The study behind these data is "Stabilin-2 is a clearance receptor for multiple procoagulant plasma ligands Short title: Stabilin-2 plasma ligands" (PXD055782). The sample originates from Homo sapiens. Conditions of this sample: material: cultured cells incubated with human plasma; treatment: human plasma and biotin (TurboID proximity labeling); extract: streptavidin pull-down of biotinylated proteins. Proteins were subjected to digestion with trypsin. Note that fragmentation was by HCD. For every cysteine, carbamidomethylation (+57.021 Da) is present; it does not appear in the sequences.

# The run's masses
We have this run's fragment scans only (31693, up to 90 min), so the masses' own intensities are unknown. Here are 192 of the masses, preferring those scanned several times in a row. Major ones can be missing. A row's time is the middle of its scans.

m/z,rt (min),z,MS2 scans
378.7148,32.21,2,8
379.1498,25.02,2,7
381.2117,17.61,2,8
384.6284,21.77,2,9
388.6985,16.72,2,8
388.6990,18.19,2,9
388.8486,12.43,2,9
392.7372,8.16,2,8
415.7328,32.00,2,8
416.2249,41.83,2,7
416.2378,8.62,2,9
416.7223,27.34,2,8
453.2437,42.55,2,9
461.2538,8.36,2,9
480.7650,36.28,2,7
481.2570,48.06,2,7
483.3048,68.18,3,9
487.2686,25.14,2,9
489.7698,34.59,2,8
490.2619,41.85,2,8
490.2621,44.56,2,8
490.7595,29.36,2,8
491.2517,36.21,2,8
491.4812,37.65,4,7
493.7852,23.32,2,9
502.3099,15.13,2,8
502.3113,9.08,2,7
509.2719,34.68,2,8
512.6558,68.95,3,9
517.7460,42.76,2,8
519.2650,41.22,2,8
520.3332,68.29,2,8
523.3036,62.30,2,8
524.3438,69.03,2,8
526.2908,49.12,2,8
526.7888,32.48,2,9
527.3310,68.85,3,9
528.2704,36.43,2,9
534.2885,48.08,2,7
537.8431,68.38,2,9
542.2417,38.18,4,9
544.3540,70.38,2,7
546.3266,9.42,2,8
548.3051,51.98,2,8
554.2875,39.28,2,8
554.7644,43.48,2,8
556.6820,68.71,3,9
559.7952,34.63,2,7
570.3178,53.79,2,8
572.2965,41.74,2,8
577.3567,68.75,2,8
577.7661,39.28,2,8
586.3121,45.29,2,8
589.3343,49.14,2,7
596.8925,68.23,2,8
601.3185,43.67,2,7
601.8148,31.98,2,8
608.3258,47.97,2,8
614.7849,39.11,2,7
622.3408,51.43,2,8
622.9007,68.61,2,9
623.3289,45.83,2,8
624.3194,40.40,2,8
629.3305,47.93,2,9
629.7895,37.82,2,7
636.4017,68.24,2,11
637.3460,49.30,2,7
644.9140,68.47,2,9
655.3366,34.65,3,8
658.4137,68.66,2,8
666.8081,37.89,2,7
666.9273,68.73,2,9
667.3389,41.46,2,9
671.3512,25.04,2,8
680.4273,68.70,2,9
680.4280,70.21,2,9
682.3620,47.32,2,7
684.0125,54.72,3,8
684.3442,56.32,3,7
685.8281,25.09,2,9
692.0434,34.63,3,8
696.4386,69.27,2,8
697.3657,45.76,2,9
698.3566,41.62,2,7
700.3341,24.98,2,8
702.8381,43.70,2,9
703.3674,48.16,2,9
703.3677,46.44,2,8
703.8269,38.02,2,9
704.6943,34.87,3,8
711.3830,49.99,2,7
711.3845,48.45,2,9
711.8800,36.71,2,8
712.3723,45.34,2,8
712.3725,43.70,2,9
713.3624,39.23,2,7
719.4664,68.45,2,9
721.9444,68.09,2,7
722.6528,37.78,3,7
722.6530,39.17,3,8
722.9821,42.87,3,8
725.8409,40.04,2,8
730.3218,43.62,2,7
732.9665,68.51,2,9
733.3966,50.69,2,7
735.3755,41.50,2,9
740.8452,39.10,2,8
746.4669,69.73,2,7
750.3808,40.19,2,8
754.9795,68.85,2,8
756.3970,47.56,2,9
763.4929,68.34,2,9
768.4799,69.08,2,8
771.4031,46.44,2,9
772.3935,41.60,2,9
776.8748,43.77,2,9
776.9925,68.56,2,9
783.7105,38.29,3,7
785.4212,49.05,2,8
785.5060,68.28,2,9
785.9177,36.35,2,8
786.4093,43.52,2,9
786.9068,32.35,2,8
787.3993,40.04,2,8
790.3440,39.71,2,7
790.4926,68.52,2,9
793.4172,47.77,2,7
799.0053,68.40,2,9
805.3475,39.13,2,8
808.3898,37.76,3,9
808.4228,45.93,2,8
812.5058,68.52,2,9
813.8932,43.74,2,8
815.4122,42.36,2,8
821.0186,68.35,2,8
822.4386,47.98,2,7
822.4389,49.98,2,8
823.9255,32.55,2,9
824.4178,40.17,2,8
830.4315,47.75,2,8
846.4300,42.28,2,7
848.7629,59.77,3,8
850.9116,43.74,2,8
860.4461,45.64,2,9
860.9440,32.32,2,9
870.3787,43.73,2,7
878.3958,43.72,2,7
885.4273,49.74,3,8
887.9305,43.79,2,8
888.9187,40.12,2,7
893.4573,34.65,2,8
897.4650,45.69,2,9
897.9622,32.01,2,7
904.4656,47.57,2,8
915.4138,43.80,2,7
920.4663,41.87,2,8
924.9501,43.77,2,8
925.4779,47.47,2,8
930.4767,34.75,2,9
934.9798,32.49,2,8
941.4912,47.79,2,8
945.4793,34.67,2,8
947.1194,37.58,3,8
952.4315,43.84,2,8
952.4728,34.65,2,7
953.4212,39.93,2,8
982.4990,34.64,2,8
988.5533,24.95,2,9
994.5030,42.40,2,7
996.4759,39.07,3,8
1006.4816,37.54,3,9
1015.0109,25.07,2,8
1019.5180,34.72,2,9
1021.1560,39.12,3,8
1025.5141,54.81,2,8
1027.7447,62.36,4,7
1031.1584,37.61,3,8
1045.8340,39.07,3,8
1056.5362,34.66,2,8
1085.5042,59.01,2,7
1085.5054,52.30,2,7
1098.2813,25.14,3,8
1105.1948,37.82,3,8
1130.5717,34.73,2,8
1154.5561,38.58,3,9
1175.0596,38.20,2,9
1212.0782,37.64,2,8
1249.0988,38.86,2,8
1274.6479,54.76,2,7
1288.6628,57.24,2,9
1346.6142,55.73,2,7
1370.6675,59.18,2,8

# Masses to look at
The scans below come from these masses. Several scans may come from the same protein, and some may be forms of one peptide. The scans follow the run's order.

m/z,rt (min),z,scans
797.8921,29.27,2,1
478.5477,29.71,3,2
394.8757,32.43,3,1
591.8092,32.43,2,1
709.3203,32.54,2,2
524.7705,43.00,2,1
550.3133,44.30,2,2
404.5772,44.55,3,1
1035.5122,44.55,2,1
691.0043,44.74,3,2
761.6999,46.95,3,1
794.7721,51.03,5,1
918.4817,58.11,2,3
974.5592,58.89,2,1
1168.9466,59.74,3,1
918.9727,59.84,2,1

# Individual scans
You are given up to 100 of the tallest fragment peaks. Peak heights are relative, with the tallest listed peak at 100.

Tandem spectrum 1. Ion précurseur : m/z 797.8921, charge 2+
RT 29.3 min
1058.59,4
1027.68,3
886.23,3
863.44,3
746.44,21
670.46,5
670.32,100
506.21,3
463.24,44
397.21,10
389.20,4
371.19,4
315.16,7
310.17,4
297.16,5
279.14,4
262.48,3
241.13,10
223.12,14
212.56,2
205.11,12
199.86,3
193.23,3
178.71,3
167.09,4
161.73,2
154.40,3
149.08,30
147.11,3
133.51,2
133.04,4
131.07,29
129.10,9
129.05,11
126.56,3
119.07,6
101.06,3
Assignments: none
Possible peptides: unassigned

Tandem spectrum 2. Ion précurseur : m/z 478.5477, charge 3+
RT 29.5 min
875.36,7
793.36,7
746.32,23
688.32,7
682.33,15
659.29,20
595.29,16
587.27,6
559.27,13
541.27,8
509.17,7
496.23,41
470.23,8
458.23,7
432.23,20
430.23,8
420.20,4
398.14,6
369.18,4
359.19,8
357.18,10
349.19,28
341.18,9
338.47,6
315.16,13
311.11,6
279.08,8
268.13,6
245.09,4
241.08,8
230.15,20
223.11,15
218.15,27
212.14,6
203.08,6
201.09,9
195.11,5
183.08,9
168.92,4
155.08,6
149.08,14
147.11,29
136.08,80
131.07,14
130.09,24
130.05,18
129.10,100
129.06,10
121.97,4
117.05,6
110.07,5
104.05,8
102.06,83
Assignments: 147.11 [y1 +K]; 218.15 [y2 +A]; 349.19 [y3 +M]; 496.23 [y4 +M[+15.9949]]; 659.29 [y5 +Y]; 746.32 [y6 +S]; 875.36 [y7 +E]; 230.15 [b2 +TK]; 359.19 [b3 +E]; 430.23 [b4 +A]; 559.27 [b5 +E]; 688.32 [b6 +E]; 129.10 [y1-H2O]; 130.09 [y1-NH3]; 432.23 [y4-CH4SO]; 595.29 [y5-CH4SO]; 682.33 [y6-CH4SO]; 212.14 [b2-H2O]; 341.18 [b3-H2O]; 541.27 [b5-H2O]; 183.08 [internal-EA-H2O]; 201.09 [internal-EA]; 203.08 [internal-MA]; 279.08 [internal-M[+15.9949]M]; 311.11 [internal-YM[+15.9949]]; 398.14 [internal-SYM[+15.9949]]; 458.23 [internal-KEAE]; 102.06 [imm(E)]; 104.05 [imm(M)]; 136.08 [imm(Y)]
Possible peptides: {"TKEAEESYM[+15.9949]MAK": "85%", "TKEAEESYMM[+15.9949]AK": "10%"}
Same sequence; the site is what is uncertain.
Protein: Protein O-mannosyl-transferase TMTC3 (TMTC3, Q6ZXV5)

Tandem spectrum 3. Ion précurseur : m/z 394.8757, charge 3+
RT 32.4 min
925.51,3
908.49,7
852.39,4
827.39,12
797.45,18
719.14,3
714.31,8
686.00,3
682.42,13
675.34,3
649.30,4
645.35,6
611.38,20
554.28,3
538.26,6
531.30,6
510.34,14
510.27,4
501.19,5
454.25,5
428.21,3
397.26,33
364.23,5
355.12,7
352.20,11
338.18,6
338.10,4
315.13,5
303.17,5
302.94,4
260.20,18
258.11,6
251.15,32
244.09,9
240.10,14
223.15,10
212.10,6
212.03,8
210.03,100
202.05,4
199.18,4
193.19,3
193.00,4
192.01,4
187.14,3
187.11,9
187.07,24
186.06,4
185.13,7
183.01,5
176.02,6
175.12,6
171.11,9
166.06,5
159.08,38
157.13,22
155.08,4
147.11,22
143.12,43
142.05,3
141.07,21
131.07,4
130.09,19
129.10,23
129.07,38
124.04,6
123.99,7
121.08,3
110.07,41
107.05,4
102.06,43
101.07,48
Assignments: 147.11 [y1 +K]; 260.20 [y2 +L]; 397.26 [y3 +H]; 510.34 [y4 +I]; 611.38 [y5 +T]; 682.42 [y6 +A]; 797.45 [y7 +D]; 925.51 [y8 +Q]; 129.07 [b2 +AG]; 258.11 [b3 +E]; 501.19 [b5 +QD]; 129.10 [y1-H2O]; 130.09 [y1-NH3]; 908.49 [y8-NH3]; 454.25 [y8-H2O^2]; 240.10 [b3-H2O]; 101.07 [a2]; 315.13 [internal-GEQ]; 352.20 [internal-TIH]; 364.23 [internal-IHL]; 102.06 [imm(E)]; 110.07 [imm(H)]
Possible peptides: {"AGEQDATIHLK": "99%"}
Protein: Neural cell adhesion molecule 1 (NCAM1, P13591)

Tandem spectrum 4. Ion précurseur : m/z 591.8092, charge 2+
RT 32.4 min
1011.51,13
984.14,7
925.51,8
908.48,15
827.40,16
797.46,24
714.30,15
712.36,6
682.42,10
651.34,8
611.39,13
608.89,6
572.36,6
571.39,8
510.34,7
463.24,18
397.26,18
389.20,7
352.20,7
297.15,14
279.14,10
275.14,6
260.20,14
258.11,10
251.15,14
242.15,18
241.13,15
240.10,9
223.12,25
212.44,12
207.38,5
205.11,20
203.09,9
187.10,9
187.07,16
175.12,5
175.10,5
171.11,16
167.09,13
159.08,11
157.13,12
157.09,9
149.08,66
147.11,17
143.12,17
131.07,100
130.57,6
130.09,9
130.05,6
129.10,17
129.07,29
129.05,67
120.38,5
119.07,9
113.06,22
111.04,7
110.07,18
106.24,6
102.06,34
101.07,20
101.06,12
Same neutral mass as scan 3, at another charge and at about the same time. The peaks in common include scan 3's y1, y2, y3, y4, y5, y6, y7 and y8.
Assignments: 147.11 [y1 +K]; 260.20 [y2 +L]; 397.26 [y3 +H]; 510.34 [y4 +I]; 611.39 [y5 +T]; 682.42 [y6 +A]; 797.46 [y7 +D]; 925.51 [y8 +Q]; 129.07 [b2 +AG]; 258.11 [b3 +E]; 129.10 [y1-H2O]; 130.09 [y1-NH3]; 908.48 [y8-NH3]; 240.10 [b3-H2O]; 101.07 [a2]; 102.06 [imm(E)]; 110.07 [imm(H)]
Possible peptides: {"AGEQDATIHLK": "99%"}
Protein: Neural cell adhesion molecule 1 (NCAM1, P13591)

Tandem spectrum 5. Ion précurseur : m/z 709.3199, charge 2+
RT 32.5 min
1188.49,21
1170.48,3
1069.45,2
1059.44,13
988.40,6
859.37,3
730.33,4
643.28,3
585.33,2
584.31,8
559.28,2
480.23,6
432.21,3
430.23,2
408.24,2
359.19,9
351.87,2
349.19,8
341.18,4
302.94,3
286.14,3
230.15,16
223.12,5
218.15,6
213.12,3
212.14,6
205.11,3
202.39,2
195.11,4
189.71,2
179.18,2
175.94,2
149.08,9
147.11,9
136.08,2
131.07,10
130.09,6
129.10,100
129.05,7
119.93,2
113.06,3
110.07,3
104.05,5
Compared with scan 2, this peptide measures about 16.00 Da lighter. Recurring here: that scan's b2, b3, b4, b5, y1, y2 and y3. Moved by the same mass: scan 2's y4 to 480.23, y5 to 643.28, y6 to 730.33, y7 to 859.37.
Assignments: 147.11 [y1 +K]; 218.15 [y2 +A]; 349.19 [y3 +M]; 480.23 [y4 +M]; 643.28 [y5 +Y]; 730.33 [y6 +S]; 859.37 [y7 +E]; 988.40 [y8 +E]; 1059.44 [y9 +A]; 1188.49 [y10 +E]; 230.15 [b2 +TK]; 359.19 [b3 +E]; 430.23 [b4 +A]; 559.28 [b5 +E]; 1069.45 [b9]; 129.10 [y1-H2O]; 130.09 [y1-NH3]; 1170.48 [y10-H2O]; 212.14 [b2-H2O]; 213.12 [b2-NH3]; 341.18 [b3-H2O]; 104.05 [imm(M)]; 136.08 [imm(Y)]
Possible peptides: {"TKEAEESYMMAK": "99%"}
Protein: Protein O-mannosyl-transferase TMTC3 (TMTC3, Q6ZXV5)

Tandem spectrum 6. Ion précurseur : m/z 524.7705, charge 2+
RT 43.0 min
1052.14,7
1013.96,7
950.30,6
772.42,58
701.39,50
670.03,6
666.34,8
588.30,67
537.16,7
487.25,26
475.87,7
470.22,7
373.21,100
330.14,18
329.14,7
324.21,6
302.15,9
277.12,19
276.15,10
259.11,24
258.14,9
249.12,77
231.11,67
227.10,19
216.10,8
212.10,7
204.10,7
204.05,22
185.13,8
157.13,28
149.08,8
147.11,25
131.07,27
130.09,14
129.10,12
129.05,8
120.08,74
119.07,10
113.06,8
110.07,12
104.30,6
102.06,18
Assignments: 147.11 [y1 +K]; 276.15 [y2 +E]; 373.21 [y3 +P]; 487.25 [y4 +N]; 588.30 [y5 +T]; 701.39 [y6 +L]; 772.42 [y7 +A]; 277.12 [b2 +EF]; 129.10 [y1-H2O]; 130.09 [y1-NH3]; 258.14 [y2-H2O]; 470.22 [y4-NH3]; 259.11 [b2-H2O]; 330.14 [b3-H2O]; 102.06 [a1]; 249.12 [a2]; 157.13 [internal-AL-CO]; 185.13 [internal-AL]; 212.10 [internal-NP]; 216.10 [internal-TN]; 227.10 [internal-PE]; 120.08 [imm(F)]
Possible peptides: {"EFALTNPEK": "99%"}
Protein: Nucleotide exchange factor SIL1 (SIL1, Q9H173)

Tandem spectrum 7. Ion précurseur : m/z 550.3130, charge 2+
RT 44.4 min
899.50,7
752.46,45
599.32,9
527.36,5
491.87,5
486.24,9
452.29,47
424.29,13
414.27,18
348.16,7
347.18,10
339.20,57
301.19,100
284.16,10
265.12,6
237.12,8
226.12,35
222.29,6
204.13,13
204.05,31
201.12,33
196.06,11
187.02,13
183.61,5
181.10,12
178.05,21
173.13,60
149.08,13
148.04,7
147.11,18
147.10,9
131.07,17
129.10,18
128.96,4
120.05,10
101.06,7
Assignments: 147.11 [y1 +K]; 204.13 [y2 +G]; 301.19 [y3 +P]; 414.27 [y4 +I]; 527.36 [y5 +I]; 752.46 [y7 +PQ]; 899.50 [y8 +M[+15.9949]]; 201.12 [b2 +SL]; 348.16 [b3 +M[+15.9949]]; 129.10 [y1-H2O]; 284.16 [y3-NH3]; 173.13 [a2]; 226.12 [internal-PQ]; 339.20 [internal-PQI]; 452.29 [internal-PQII]; 486.24 [internal-LM[+15.9949]PQ]
Possible peptides: {"SLM[+15.9949]PQIIPGK": "99%"}
Protein: Protein O-mannosyl-transferase TMTC3 (TMTC3, Q6ZXV5)

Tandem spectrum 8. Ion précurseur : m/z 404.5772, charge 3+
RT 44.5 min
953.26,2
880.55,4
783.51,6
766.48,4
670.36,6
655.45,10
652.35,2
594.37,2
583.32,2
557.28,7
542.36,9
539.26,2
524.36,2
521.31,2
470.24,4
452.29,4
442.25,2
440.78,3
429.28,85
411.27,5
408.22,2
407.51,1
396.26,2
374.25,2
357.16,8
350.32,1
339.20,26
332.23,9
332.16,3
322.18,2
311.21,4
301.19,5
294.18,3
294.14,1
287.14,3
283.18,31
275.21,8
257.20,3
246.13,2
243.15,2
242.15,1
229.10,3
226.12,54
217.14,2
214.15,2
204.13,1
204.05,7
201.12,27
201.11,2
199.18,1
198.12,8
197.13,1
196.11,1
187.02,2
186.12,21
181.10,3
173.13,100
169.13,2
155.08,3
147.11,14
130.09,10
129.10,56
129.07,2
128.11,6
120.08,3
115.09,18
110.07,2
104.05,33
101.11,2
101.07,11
Assignments: 147.11 [y1 +K]; 275.21 [y2 +K]; 332.23 [y3 +G]; 429.28 [y4 +P]; 542.36 [y5 +I]; 655.45 [y6 +I]; 783.51 [y7 +Q]; 880.55 [y8 +P]; 440.78 [y8^2]; 201.12 [b2 +SL]; 332.16 [b3 +M]; 557.28 [b5 +PQ]; 670.36 [b6 +I]; 129.10 [y1-H2O]; 130.09 [y1-NH3]; 257.20 [y2-H2O]; 411.27 [y4-H2O]; 766.48 [y7-NH3]; 652.35 [b6-H2O]; 173.13 [a2]; 155.08 [internal-PG]; 186.12 [internal-GK]; 198.12 [internal-PQ-CO]; 201.11 [internal-MP-CO]; 214.15 [internal-QI-CO]; 226.12 [internal-PQ]; 229.10 [internal-MP]; 242.15 [internal-QI]; 283.18 [internal-PGK]; 339.20 [internal-PQI]; 357.16 [internal-MPQ]; 452.29 [internal-PQII]; 470.24 [internal-LMPQ]; 101.07 [imm(Q)]; 101.11 [imm(K)]; 104.05 [imm(M)]
Possible peptides: {"SLMPQIIPGKK": "99%"}
Protein: Protein O-mannosyl-transferase TMTC3 (TMTC3, Q6ZXV5)

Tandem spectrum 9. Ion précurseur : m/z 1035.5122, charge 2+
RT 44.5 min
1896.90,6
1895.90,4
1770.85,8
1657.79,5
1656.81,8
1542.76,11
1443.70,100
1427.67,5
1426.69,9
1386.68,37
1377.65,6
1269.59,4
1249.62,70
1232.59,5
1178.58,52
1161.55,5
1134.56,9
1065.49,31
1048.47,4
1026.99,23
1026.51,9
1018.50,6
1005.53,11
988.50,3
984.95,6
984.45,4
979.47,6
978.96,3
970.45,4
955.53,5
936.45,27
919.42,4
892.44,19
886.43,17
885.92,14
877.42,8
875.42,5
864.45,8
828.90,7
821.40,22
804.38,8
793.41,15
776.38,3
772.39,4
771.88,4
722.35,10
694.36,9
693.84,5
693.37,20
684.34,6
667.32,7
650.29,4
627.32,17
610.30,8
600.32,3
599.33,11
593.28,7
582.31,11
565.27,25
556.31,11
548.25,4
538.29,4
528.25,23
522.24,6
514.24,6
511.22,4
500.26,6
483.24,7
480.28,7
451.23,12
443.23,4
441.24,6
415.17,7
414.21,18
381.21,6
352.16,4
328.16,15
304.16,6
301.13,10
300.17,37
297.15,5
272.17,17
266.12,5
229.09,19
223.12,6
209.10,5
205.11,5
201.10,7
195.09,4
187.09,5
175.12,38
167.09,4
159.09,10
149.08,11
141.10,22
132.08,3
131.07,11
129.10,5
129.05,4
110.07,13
Assignments: 175.12 [y1 +R]; 304.16 [y2 +E]; 451.23 [y3 +F]; 565.27 [y4 +N]; 693.37 [y5 +K]; 936.45 [y7 +NE]; 1065.49 [y8 +E]; 1178.58 [y9 +L]; 1249.62 [y10 +A]; 1386.68 [y11 +H]; 693.84 [y11^2]; 1443.70 [y12 +G]; 722.35 [y12^2]; 1542.76 [y13 +V]; 771.88 [y13^2]; 1656.81 [y14 +N]; 828.90 [y14^2]; 1770.85 [y15 +N]; 885.92 [y15^2]; 978.96 [y16^2 +W]; 300.17 [b2 +LW]; 414.21 [b3 +N]; 528.25 [b4 +N]; 627.32 [b5 +V]; 684.34 [b6 +G]; 821.40 [b7 +H]; 892.44 [b8 +A]; 1005.53 [b9 +L]; 1134.56 [b10 +E]; 1377.65 [b12 +NE]; 1895.90 [b16]; 548.25 [y4-NH3]; 919.42 [y7-NH3]; 1048.47 [y8-NH3]; 1161.55 [y9-NH3]; 1232.59 [y10-NH3]; 877.42 [y15-NH3^2]; 970.45 [y16-NH3^2]; 511.22 [b4-NH3]; 610.30 [b5-NH3]; 667.32 [b6-NH3]; 804.38 [b7-NH3]; 875.42 [b8-NH3]; 988.50 [b9-NH3]; 272.17 [a2]; 500.26 [a4]; 599.33 [a5]; 793.41 [a7]; 864.45 [a8]; 1026.51 [prec-H2O^2]; 1026.99 [prec-NH3^2]; 167.09 [internal-GH-CO]; 195.09 [internal-GH]; 201.10 [internal-NN-CO]; 209.10 [internal-HA]; 229.09 [internal-NN]; 266.12 [internal-GHA]; 301.13 [internal-WN]; 328.16 [internal-NNV]; 415.17 [internal-WNN]; 514.24 [internal-WNNV]; 110.07 [imm(H)]; 159.09 [imm(W)]; 772.39 [y13^2+i]; 886.43 [y15^2+i]; 979.47 [y16^2+i]; 1896.90 [b16+i]
Possible peptides: {"LWNNVGHALENEKNFER": "99%"}
Protein: Protein O-mannosyl-transferase TMTC3 (TMTC3, Q6ZXV5)

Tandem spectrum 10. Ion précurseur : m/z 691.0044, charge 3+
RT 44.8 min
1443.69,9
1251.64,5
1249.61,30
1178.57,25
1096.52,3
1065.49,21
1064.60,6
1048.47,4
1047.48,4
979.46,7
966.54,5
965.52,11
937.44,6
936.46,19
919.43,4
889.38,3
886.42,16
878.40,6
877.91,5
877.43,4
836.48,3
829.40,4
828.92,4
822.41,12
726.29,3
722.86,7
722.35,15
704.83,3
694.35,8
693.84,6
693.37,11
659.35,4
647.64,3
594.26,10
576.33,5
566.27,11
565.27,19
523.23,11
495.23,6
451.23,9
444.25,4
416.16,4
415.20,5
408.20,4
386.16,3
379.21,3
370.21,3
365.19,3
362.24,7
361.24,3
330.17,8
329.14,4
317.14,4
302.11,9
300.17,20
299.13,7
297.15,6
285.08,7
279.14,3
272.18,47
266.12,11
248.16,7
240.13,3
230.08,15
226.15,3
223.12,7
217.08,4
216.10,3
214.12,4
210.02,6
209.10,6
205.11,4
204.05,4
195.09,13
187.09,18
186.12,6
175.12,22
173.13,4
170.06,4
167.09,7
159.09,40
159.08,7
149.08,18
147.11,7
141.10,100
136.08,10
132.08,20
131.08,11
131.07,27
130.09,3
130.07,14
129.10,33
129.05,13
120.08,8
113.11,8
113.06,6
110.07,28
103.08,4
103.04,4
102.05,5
Compared with scan 9, the neutral mass is about 0.98 Da heavier. Recurring here: that scan's y5, y7, y8, y9, y11^2, y12, y12^2 and y14^2. Moved by the same mass, divided by the ion's charge: that scan's b3 to 415.20, y15^2 to 886.42, y16^2 to 979.46.
Assignments: 175.12 [y1 +R]; 451.23 [y3 +FE]; 565.27 [y4 +N]; 693.37 [y5 +K]; 822.41 [y6 +E]; 936.46 [y7 +N]; 1065.49 [y8 +E]; 1178.57 [y9 +L]; 693.84 [y11^2 +HA]; 1443.69 [y12 +G]; 722.35 [y12^2]; 828.92 [y14^2 +NV]; 886.42 [y15^2 +N[+0.9840]]; 979.46 [y16^2 +W]; 300.17 [b2 +LW]; 415.20 [b3 +N[+0.9840]]; 1249.61 [b11]; 919.43 [y7-NH3]; 1047.48 [y8-H2O]; 1048.47 [y8-NH3]; 877.43 [y15-H2O^2]; 877.91 [y15-NH3^2]; 272.18 [a2]; 266.12 [internal-GHA]; 329.14 [internal-N[+0.9840]NV]; 365.19 [internal-VGHA]; 379.21 [internal-GHAL]; 386.16 [internal-N[+0.9840]NVG]; 408.20 [internal-NVGH]; 416.16 [internal-WN[+0.9840]N]; 102.05 [imm(E)]; 110.07 [imm(H)]; 120.08 [imm(F)]; 159.09 [imm(W)]
Possible peptides: {"LWN[+0.9840]NVGHALENEKNFER": "80%", "LWNN[+0.9840]VGHALENEKNFER": "15%"}
Same sequence; the site is what is uncertain.
Protein: Protein O-mannosyl-transferase TMTC3 (TMTC3, Q6ZXV5)

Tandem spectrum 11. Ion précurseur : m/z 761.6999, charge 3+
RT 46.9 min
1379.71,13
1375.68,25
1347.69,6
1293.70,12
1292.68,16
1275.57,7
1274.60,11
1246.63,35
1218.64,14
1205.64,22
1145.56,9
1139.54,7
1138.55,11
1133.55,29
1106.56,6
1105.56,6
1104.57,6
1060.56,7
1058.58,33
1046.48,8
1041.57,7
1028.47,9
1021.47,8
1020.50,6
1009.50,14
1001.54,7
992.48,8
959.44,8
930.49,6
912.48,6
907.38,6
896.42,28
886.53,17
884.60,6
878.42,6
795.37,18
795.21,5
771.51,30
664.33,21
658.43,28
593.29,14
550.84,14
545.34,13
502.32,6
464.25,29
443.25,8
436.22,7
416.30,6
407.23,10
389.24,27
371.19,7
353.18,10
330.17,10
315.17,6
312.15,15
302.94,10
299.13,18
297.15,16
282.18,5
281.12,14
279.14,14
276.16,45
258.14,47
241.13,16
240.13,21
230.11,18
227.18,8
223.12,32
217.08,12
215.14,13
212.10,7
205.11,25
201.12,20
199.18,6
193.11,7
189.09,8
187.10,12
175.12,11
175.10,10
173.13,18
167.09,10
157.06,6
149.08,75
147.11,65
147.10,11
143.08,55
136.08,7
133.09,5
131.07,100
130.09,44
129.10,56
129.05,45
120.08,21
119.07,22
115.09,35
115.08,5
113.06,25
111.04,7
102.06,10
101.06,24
Assignments: 147.11 [y1 +K]; 407.23 [y3 +PY]; 464.25 [y4 +G]; 593.29 [y5 +E]; 297.15 [y5^2]; 664.33 [y6 +A]; 795.37 [y7 +M]; 896.42 [y8 +T]; 1009.50 [y9 +L]; 1138.55 [y10 +E]; 201.12 [b2 +LS]; 959.44 [b9]; 1046.48 [b10 +S]; 1145.56 [b11 +V]; 1274.60 [b12 +E]; 129.10 [y1-H2O]; 130.09 [y1-NH3]; 878.42 [y8-H2O]; 992.48 [y9-NH3]; 282.18 [b3-H2O]; 1028.47 [b10-H2O]; 173.13 [a2]; 443.25 [internal-VELT]; 102.06 [imm(E)]; 136.08 [imm(Y)]
Possible peptides: {"LSVSGRDEN[+0.9840]SVELTMAEGPYK": "95%"}
Protein: Neutral alpha-glucosidase AB (GANAB, Q14697)

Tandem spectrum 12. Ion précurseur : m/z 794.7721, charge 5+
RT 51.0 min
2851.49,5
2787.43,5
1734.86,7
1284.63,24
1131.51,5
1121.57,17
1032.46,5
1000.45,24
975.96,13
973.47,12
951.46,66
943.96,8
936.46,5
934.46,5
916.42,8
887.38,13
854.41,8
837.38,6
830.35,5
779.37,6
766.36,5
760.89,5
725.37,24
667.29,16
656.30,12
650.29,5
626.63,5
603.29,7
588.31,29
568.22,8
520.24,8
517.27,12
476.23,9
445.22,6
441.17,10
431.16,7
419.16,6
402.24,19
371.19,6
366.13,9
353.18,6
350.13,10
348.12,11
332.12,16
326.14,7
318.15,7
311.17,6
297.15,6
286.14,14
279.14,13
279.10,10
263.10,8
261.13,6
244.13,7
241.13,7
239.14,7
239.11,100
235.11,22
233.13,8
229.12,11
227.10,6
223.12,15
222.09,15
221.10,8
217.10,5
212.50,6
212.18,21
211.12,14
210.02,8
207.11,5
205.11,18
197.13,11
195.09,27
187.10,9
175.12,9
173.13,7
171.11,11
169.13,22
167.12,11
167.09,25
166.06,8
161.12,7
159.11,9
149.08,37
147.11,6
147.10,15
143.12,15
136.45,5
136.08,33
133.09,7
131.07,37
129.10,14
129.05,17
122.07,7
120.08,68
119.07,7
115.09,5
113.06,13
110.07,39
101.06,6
Assignments: 175.12 [y1 +R]; 402.24 [y3 +NL]; 517.27 [y4 +D]; 588.31 [y5 +A]; 725.37 [y6 +H]; 854.41 [y7 +E]; 951.46 [y8 +P]; 476.23 [y8^2]; 1121.57 [y10 +GI]; 1284.63 [y11 +Y]; 760.89 [y13^2 +HV]; 975.96 [y17^2]; 239.11 [b2 +TH]; 326.14 [b3 +S]; 441.17 [b4 +D]; 656.30 [b6 +SK]; 916.42 [b8 +PY]; 779.37 [b15^2]; 837.38 [y7-NH3]; 943.96 [y17-CH4SO^2]; 221.10 [b2-H2O]; 211.12 [a2]; 143.12 [internal-GL-CO]; 171.11 [internal-GL]; 207.11 [internal-FS-CO]; 217.10 [internal-FS-H2O]; 227.10 [internal-PE]; 229.12 [internal-LD]; 235.11 [internal-FS]; 244.13 [internal-SVG]; 263.10 [internal-DF]; 286.14 [internal-GLD]; 318.15 [internal-PYG]; 332.12 [internal-DFS-H2O]; 350.13 [internal-DFS]; 431.16 [internal-PGM[+15.9949]E]; 568.22 [internal-PGM[+15.9949]EH]; 667.29 [internal-PGM[+15.9949]EHV]; 110.07 [imm(H)]; 120.08 [imm(F)]; 136.08 [imm(Y)]
Possible peptides: {"THSDSKPYGPMSVGLDFSLPGM[+15.9949]EHVYGIPEHADNLR": "85%", "something unlisted": "15%"}
Protein: Neutral alpha-glucosidase AB (GANAB, Q14697)

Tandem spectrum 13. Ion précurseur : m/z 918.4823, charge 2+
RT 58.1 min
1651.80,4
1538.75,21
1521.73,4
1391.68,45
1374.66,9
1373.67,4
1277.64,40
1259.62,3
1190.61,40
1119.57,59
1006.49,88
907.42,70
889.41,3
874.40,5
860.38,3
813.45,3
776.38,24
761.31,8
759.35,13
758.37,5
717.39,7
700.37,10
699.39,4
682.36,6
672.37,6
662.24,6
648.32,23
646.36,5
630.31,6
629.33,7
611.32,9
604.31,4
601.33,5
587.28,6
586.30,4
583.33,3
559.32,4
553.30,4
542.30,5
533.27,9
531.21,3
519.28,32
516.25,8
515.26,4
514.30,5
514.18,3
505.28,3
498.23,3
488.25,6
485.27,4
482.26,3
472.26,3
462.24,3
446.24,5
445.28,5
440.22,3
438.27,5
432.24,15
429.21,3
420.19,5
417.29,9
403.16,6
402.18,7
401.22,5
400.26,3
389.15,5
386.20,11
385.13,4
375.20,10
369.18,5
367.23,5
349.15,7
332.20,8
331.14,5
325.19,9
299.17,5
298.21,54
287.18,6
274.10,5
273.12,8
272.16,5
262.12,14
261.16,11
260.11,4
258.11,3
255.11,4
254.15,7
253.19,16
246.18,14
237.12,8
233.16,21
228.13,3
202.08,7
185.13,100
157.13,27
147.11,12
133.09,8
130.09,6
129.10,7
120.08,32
Assignments: 147.11 [y1 +K]; 246.18 [y2 +V]; 432.24 [y4 +GE]; 519.28 [y5 +S]; 648.32 [y6 +E]; 776.38 [y7 +Q]; 907.42 [y8 +M]; 1006.49 [y9 +V]; 1119.57 [y10 +I]; 1190.61 [y11 +A]; 1277.64 [y12 +S]; 1391.68 [y13 +N]; 1538.75 [y14 +F]; 185.13 [b2 +LA]; 298.21 [b3 +L]; 445.28 [b4 +F]; 559.32 [b5 +N]; 646.36 [b6 +S]; 717.39 [b7 +A]; 129.10 [y1-H2O]; 130.09 [y1-NH3]; 630.31 [y6-H2O]; 758.37 [y7-H2O]; 759.35 [y7-NH3]; 889.41 [y8-H2O]; 1259.62 [y12-H2O]; 1373.67 [y13-H2O]; 1374.66 [y13-NH3]; 1521.73 [y14-NH3]; 542.30 [b5-NH3]; 629.33 [b6-NH3]; 699.39 [b7-H2O]; 700.37 [b7-NH3]; 813.45 [b8-NH3]; 157.13 [a2]; 417.29 [a4]; 202.08 [internal-NS]; 233.16 [internal-LF-CO]; 254.15 [internal-SAI-H2O]; 255.11 [internal-NSA-H2O]; 258.11 [internal-QE]; 260.11 [internal-MQ]; 261.16 [internal-LF]; 262.12 [internal-FN]; 272.16 [internal-SAI]; 273.12 [internal-NSA]; 274.10 [internal-ESG]; 331.14 [internal-FNS-H2O]; 332.20 [internal-ALF]; 349.15 [internal-FNS]; 375.20 [internal-LFN]; 386.20 [internal-NSAI]; 389.15 [internal-MQE]; 420.19 [internal-FNSA]; 446.24 [internal-ALFN]; 462.24 [internal-LFNS]; 472.26 [internal-IVMQ]; 120.08 [imm(F)]
Possible peptides: {"LALFNSAIVMQESGEVK": "99%"}
Protein: Protein O-mannosyl-transferase TMTC3 (TMTC3, Q6ZXV5)

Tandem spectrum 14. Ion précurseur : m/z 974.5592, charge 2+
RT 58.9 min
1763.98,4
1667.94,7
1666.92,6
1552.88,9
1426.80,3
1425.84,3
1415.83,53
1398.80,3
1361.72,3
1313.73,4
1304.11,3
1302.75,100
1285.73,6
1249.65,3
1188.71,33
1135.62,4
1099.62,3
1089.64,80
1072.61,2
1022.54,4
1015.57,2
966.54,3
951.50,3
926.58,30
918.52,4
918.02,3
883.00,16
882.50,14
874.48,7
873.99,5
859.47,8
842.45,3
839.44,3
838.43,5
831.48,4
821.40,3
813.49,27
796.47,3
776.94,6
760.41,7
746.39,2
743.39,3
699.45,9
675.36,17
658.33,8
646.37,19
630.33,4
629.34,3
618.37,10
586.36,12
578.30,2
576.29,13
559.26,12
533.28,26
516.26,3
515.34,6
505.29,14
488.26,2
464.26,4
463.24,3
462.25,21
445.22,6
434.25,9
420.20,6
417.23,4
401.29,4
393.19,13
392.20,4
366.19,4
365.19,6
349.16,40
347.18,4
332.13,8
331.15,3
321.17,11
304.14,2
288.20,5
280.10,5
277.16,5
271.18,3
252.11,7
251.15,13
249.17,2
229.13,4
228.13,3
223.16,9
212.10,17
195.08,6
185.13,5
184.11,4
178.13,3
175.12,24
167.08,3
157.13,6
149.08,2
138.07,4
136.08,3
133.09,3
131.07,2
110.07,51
Assignments: 175.12 [y1 +R]; 288.20 [y2 +I]; 401.29 [y3 +L]; 586.36 [y5 +AN]; 699.45 [y6 +L]; 813.49 [y7 +N]; 926.58 [y8 +I]; 1089.64 [y9 +Y]; 1188.71 [y10 +V]; 1302.75 [y11 +N]; 1415.83 [y12 +L]; 1552.88 [y13 +H]; 776.94 [y13^2]; 1666.92 [y14 +N]; 1763.98 [y15 +P]; 882.50 [y15^2]; 918.02 [y16^2 +A]; 185.13 [b2 +IA]; 533.28 [b5 +PNH]; 646.37 [b6 +L]; 760.41 [b7 +N]; 859.47 [b8 +V]; 1022.54 [b9 +Y]; 1135.62 [b10 +I]; 1249.65 [b11 +N]; 271.18 [y2-NH3]; 796.47 [y7-NH3]; 1072.61 [y9-NH3]; 1285.73 [y11-NH3]; 1398.80 [y12-NH3]; 873.99 [y15-NH3^2]; 516.26 [b5-NH3]; 629.34 [b6-NH3]; 743.39 [b7-NH3]; 842.45 [b8-NH3]; 157.13 [a2]; 505.29 [a5]; 618.37 [a6]; 831.48 [a8]; 184.11 [internal-PN-CO]; 212.10 [internal-PN]; 223.16 [internal-HL-CO]; 228.13 [internal-LN]; 251.15 [internal-HL]; 252.11 [internal-NH]; 349.16 [internal-PNH]; 365.19 [internal-NHL]; 420.20 [internal-APNH]; 462.25 [internal-PNHL]; 464.26 [internal-HLNV]; 576.29 [internal-PNHLN]; 675.36 [internal-PNHLNV]; 110.07 [imm(H)]; 136.08 [imm(Y)]; 883.00 [y15^2+i]; 918.52 [y16^2+i]; 1667.94 [y14+i]
Possible peptides: {"IAPNHLNVYINLANLIR": "99%"}
Protein: Protein O-mannosyl-transferase TMTC3 (TMTC3, Q6ZXV5)

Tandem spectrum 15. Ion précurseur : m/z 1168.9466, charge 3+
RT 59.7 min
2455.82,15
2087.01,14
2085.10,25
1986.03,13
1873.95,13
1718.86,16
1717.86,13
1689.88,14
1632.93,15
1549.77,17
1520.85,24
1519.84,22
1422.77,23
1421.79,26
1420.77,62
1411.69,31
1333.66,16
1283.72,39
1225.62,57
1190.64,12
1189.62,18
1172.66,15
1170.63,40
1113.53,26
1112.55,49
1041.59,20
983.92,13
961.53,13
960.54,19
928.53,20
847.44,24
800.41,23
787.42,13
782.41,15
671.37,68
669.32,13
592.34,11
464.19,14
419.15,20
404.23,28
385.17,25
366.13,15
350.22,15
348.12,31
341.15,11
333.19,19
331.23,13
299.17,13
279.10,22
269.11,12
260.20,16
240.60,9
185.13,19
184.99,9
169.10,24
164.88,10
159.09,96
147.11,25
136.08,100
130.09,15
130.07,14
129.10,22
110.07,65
Assignments: 147.11 [y1 +K]; 260.20 [y2 +L]; 331.23 [y3 +A]; 671.37 [y6 +PNE]; 800.41 [y7 +E]; 1041.59 [y9 +LK]; 1170.63 [y10 +E]; 1283.72 [y11 +I]; 1420.77 [y12 +H]; 1519.84 [y13 +V]; 1632.93 [y14 +I]; 185.13 [b2 +AL]; 1112.55 [b10]; 1225.62 [b11 +L]; 1411.69 [b12 +W]; 1986.03 [b17]; 2085.10 [b18 +V]; 129.10 [y1-H2O]; 130.09 [y1-NH3]; 782.41 [y7-H2O]; 341.15 [internal-EPN]; 350.22 [internal-IVH]; 464.19 [internal-WYN]; 110.07 [imm(H)]; 136.08 [imm(Y)]; 159.09 [imm(W)]; 1520.85 [y13+i]
Possible peptides: {"ALELDRNNADLWYNLAIVHIELKEPNEALK": "90%"}
Protein: Protein O-mannosyl-transferase TMTC3 (TMTC3, Q6ZXV5)

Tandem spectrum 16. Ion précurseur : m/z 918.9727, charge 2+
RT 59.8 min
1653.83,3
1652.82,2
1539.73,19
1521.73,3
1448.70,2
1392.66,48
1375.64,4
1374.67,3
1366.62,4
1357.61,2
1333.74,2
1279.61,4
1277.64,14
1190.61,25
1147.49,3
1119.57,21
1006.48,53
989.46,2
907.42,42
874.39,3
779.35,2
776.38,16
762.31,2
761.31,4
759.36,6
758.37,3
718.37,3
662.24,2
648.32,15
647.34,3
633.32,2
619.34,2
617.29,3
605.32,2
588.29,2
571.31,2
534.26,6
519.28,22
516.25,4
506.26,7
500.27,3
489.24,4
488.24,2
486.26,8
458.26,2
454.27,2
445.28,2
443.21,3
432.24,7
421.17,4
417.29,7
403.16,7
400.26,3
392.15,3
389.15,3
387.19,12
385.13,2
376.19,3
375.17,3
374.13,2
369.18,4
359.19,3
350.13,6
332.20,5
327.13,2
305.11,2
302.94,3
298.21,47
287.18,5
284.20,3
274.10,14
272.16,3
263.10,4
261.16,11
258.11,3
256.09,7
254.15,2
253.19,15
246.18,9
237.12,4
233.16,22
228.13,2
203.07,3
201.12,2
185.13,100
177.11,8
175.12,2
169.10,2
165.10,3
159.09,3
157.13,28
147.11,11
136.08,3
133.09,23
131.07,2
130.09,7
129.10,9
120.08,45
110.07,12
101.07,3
Relative to scan 13, this peptide measures about 0.98 Da heavier. Shared peaks include that scan's y5, y6, y7, y8, y9, y10, y11 and y12. Shifted by that mass: that scan's b6 to 647.34, b7 to 718.37, y13 to 1392.66, y14 to 1539.73.
Assignments: 147.11 [y1 +K]; 246.18 [y2 +V]; 432.24 [y4 +GE]; 519.28 [y5 +S]; 648.32 [y6 +E]; 776.38 [y7 +Q]; 907.42 [y8 +M]; 1006.48 [y9 +V]; 1119.57 [y10 +I]; 1190.61 [y11 +A]; 1277.64 [y12 +S]; 1392.66 [y13 +N[+0.9840]]; 1539.73 [y14 +F]; 1652.82 [y15 +L]; 185.13 [b2 +LA]; 298.21 [b3 +L]; 445.28 [b4 +F]; 647.34 [b6 +N[+0.9840]S]; 718.37 [b7 +A]; 129.10 [y1-H2O]; 130.09 [y1-NH3]; 758.37 [y7-H2O]; 759.36 [y7-NH3]; 989.46 [y9-NH3]; 1374.67 [y13-H2O]; 1375.64 [y13-NH3]; 1521.73 [y14-H2O]; 157.13 [a2]; 417.29 [a4]; 619.34 [a6]; 203.07 [internal-N[+0.9840]S]; 233.16 [internal-LF-CO]; 254.15 [internal-SAI-H2O]; 256.09 [internal-N[+0.9840]SA-H2O]; 258.11 [internal-QE]; 261.16 [internal-LF]; 263.10 [internal-FN[+0.9840]]; 272.16 [internal-SAI]; 274.10 [internal-N[+0.9840]SA]; 284.20 [internal-AIV]; 332.20 [internal-ALF]; 350.13 [internal-FN[+0.9840]S]; 376.19 [internal-LFN[+0.9840]]; 387.19 [internal-N[+0.9840]SAI]; 389.15 [internal-MQE]; 421.17 [internal-FN[+0.9840]SA]; 101.07 [imm(Q)]; 120.08 [imm(F)]; 1653.83 [y15+i]
Possible peptides: {"LALFN[+0.9840]SAIVMQESGEVK": "99%"}
Protein: Protein O-mannosyl-transferase TMTC3 (TMTC3, Q6ZXV5)

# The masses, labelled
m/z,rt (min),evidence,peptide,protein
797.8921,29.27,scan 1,not assigned,-
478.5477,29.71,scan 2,TKEAEESYM[+15.9949]MAK (site uncertain),TMTC3
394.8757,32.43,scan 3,AGEQDATIHLK,NCAM1
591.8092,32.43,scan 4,AGEQDATIHLK,NCAM1
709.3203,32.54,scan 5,TKEAEESYMMAK,TMTC3
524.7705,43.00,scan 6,EFALTNPEK,SIL1
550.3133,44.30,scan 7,SLM[+15.9949]PQIIPGK,TMTC3
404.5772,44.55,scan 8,SLMPQIIPGKK,TMTC3
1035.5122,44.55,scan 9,LWNNVGHALENEKNFER,TMTC3
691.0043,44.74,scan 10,LWN[+0.9840]NVGHALENEKNFER (site uncertain),TMTC3
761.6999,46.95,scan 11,LSVSGRDEN[+0.9840]SVELTMAEGPYK,GANAB
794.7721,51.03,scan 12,THSDSKPYGPMSVGLDFSLPGM[+15.9949]EHVYGIPEHADNLR,GANAB
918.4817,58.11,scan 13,LALFNSAIVMQESGEVK,TMTC3
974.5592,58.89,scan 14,IAPNHLNVYINLANLIR,TMTC3
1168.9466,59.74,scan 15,ALELDRNNADLWYNLAIVHIELKEPNEALK,TMTC3
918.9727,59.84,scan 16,LALFN[+0.9840]SAIVMQESGEVK,TMTC3

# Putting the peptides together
- Scans 2, 5, 7, 8, 9, 10, 13, 14, 15 and 16: 7 peptides of Protein O-mannosyl-transferase TMTC3 (TMTC3, Q6ZXV5). These scans cover residues 448-464, 496-518, 523-539, 589-618 and 633-649 of its 915 residues.
- Scans 11 and 12: 2 peptides of Neutral alpha-glucosidase AB (GANAB, Q14697). These scans cover residues 128-148 and 232-267 of its 944 residues.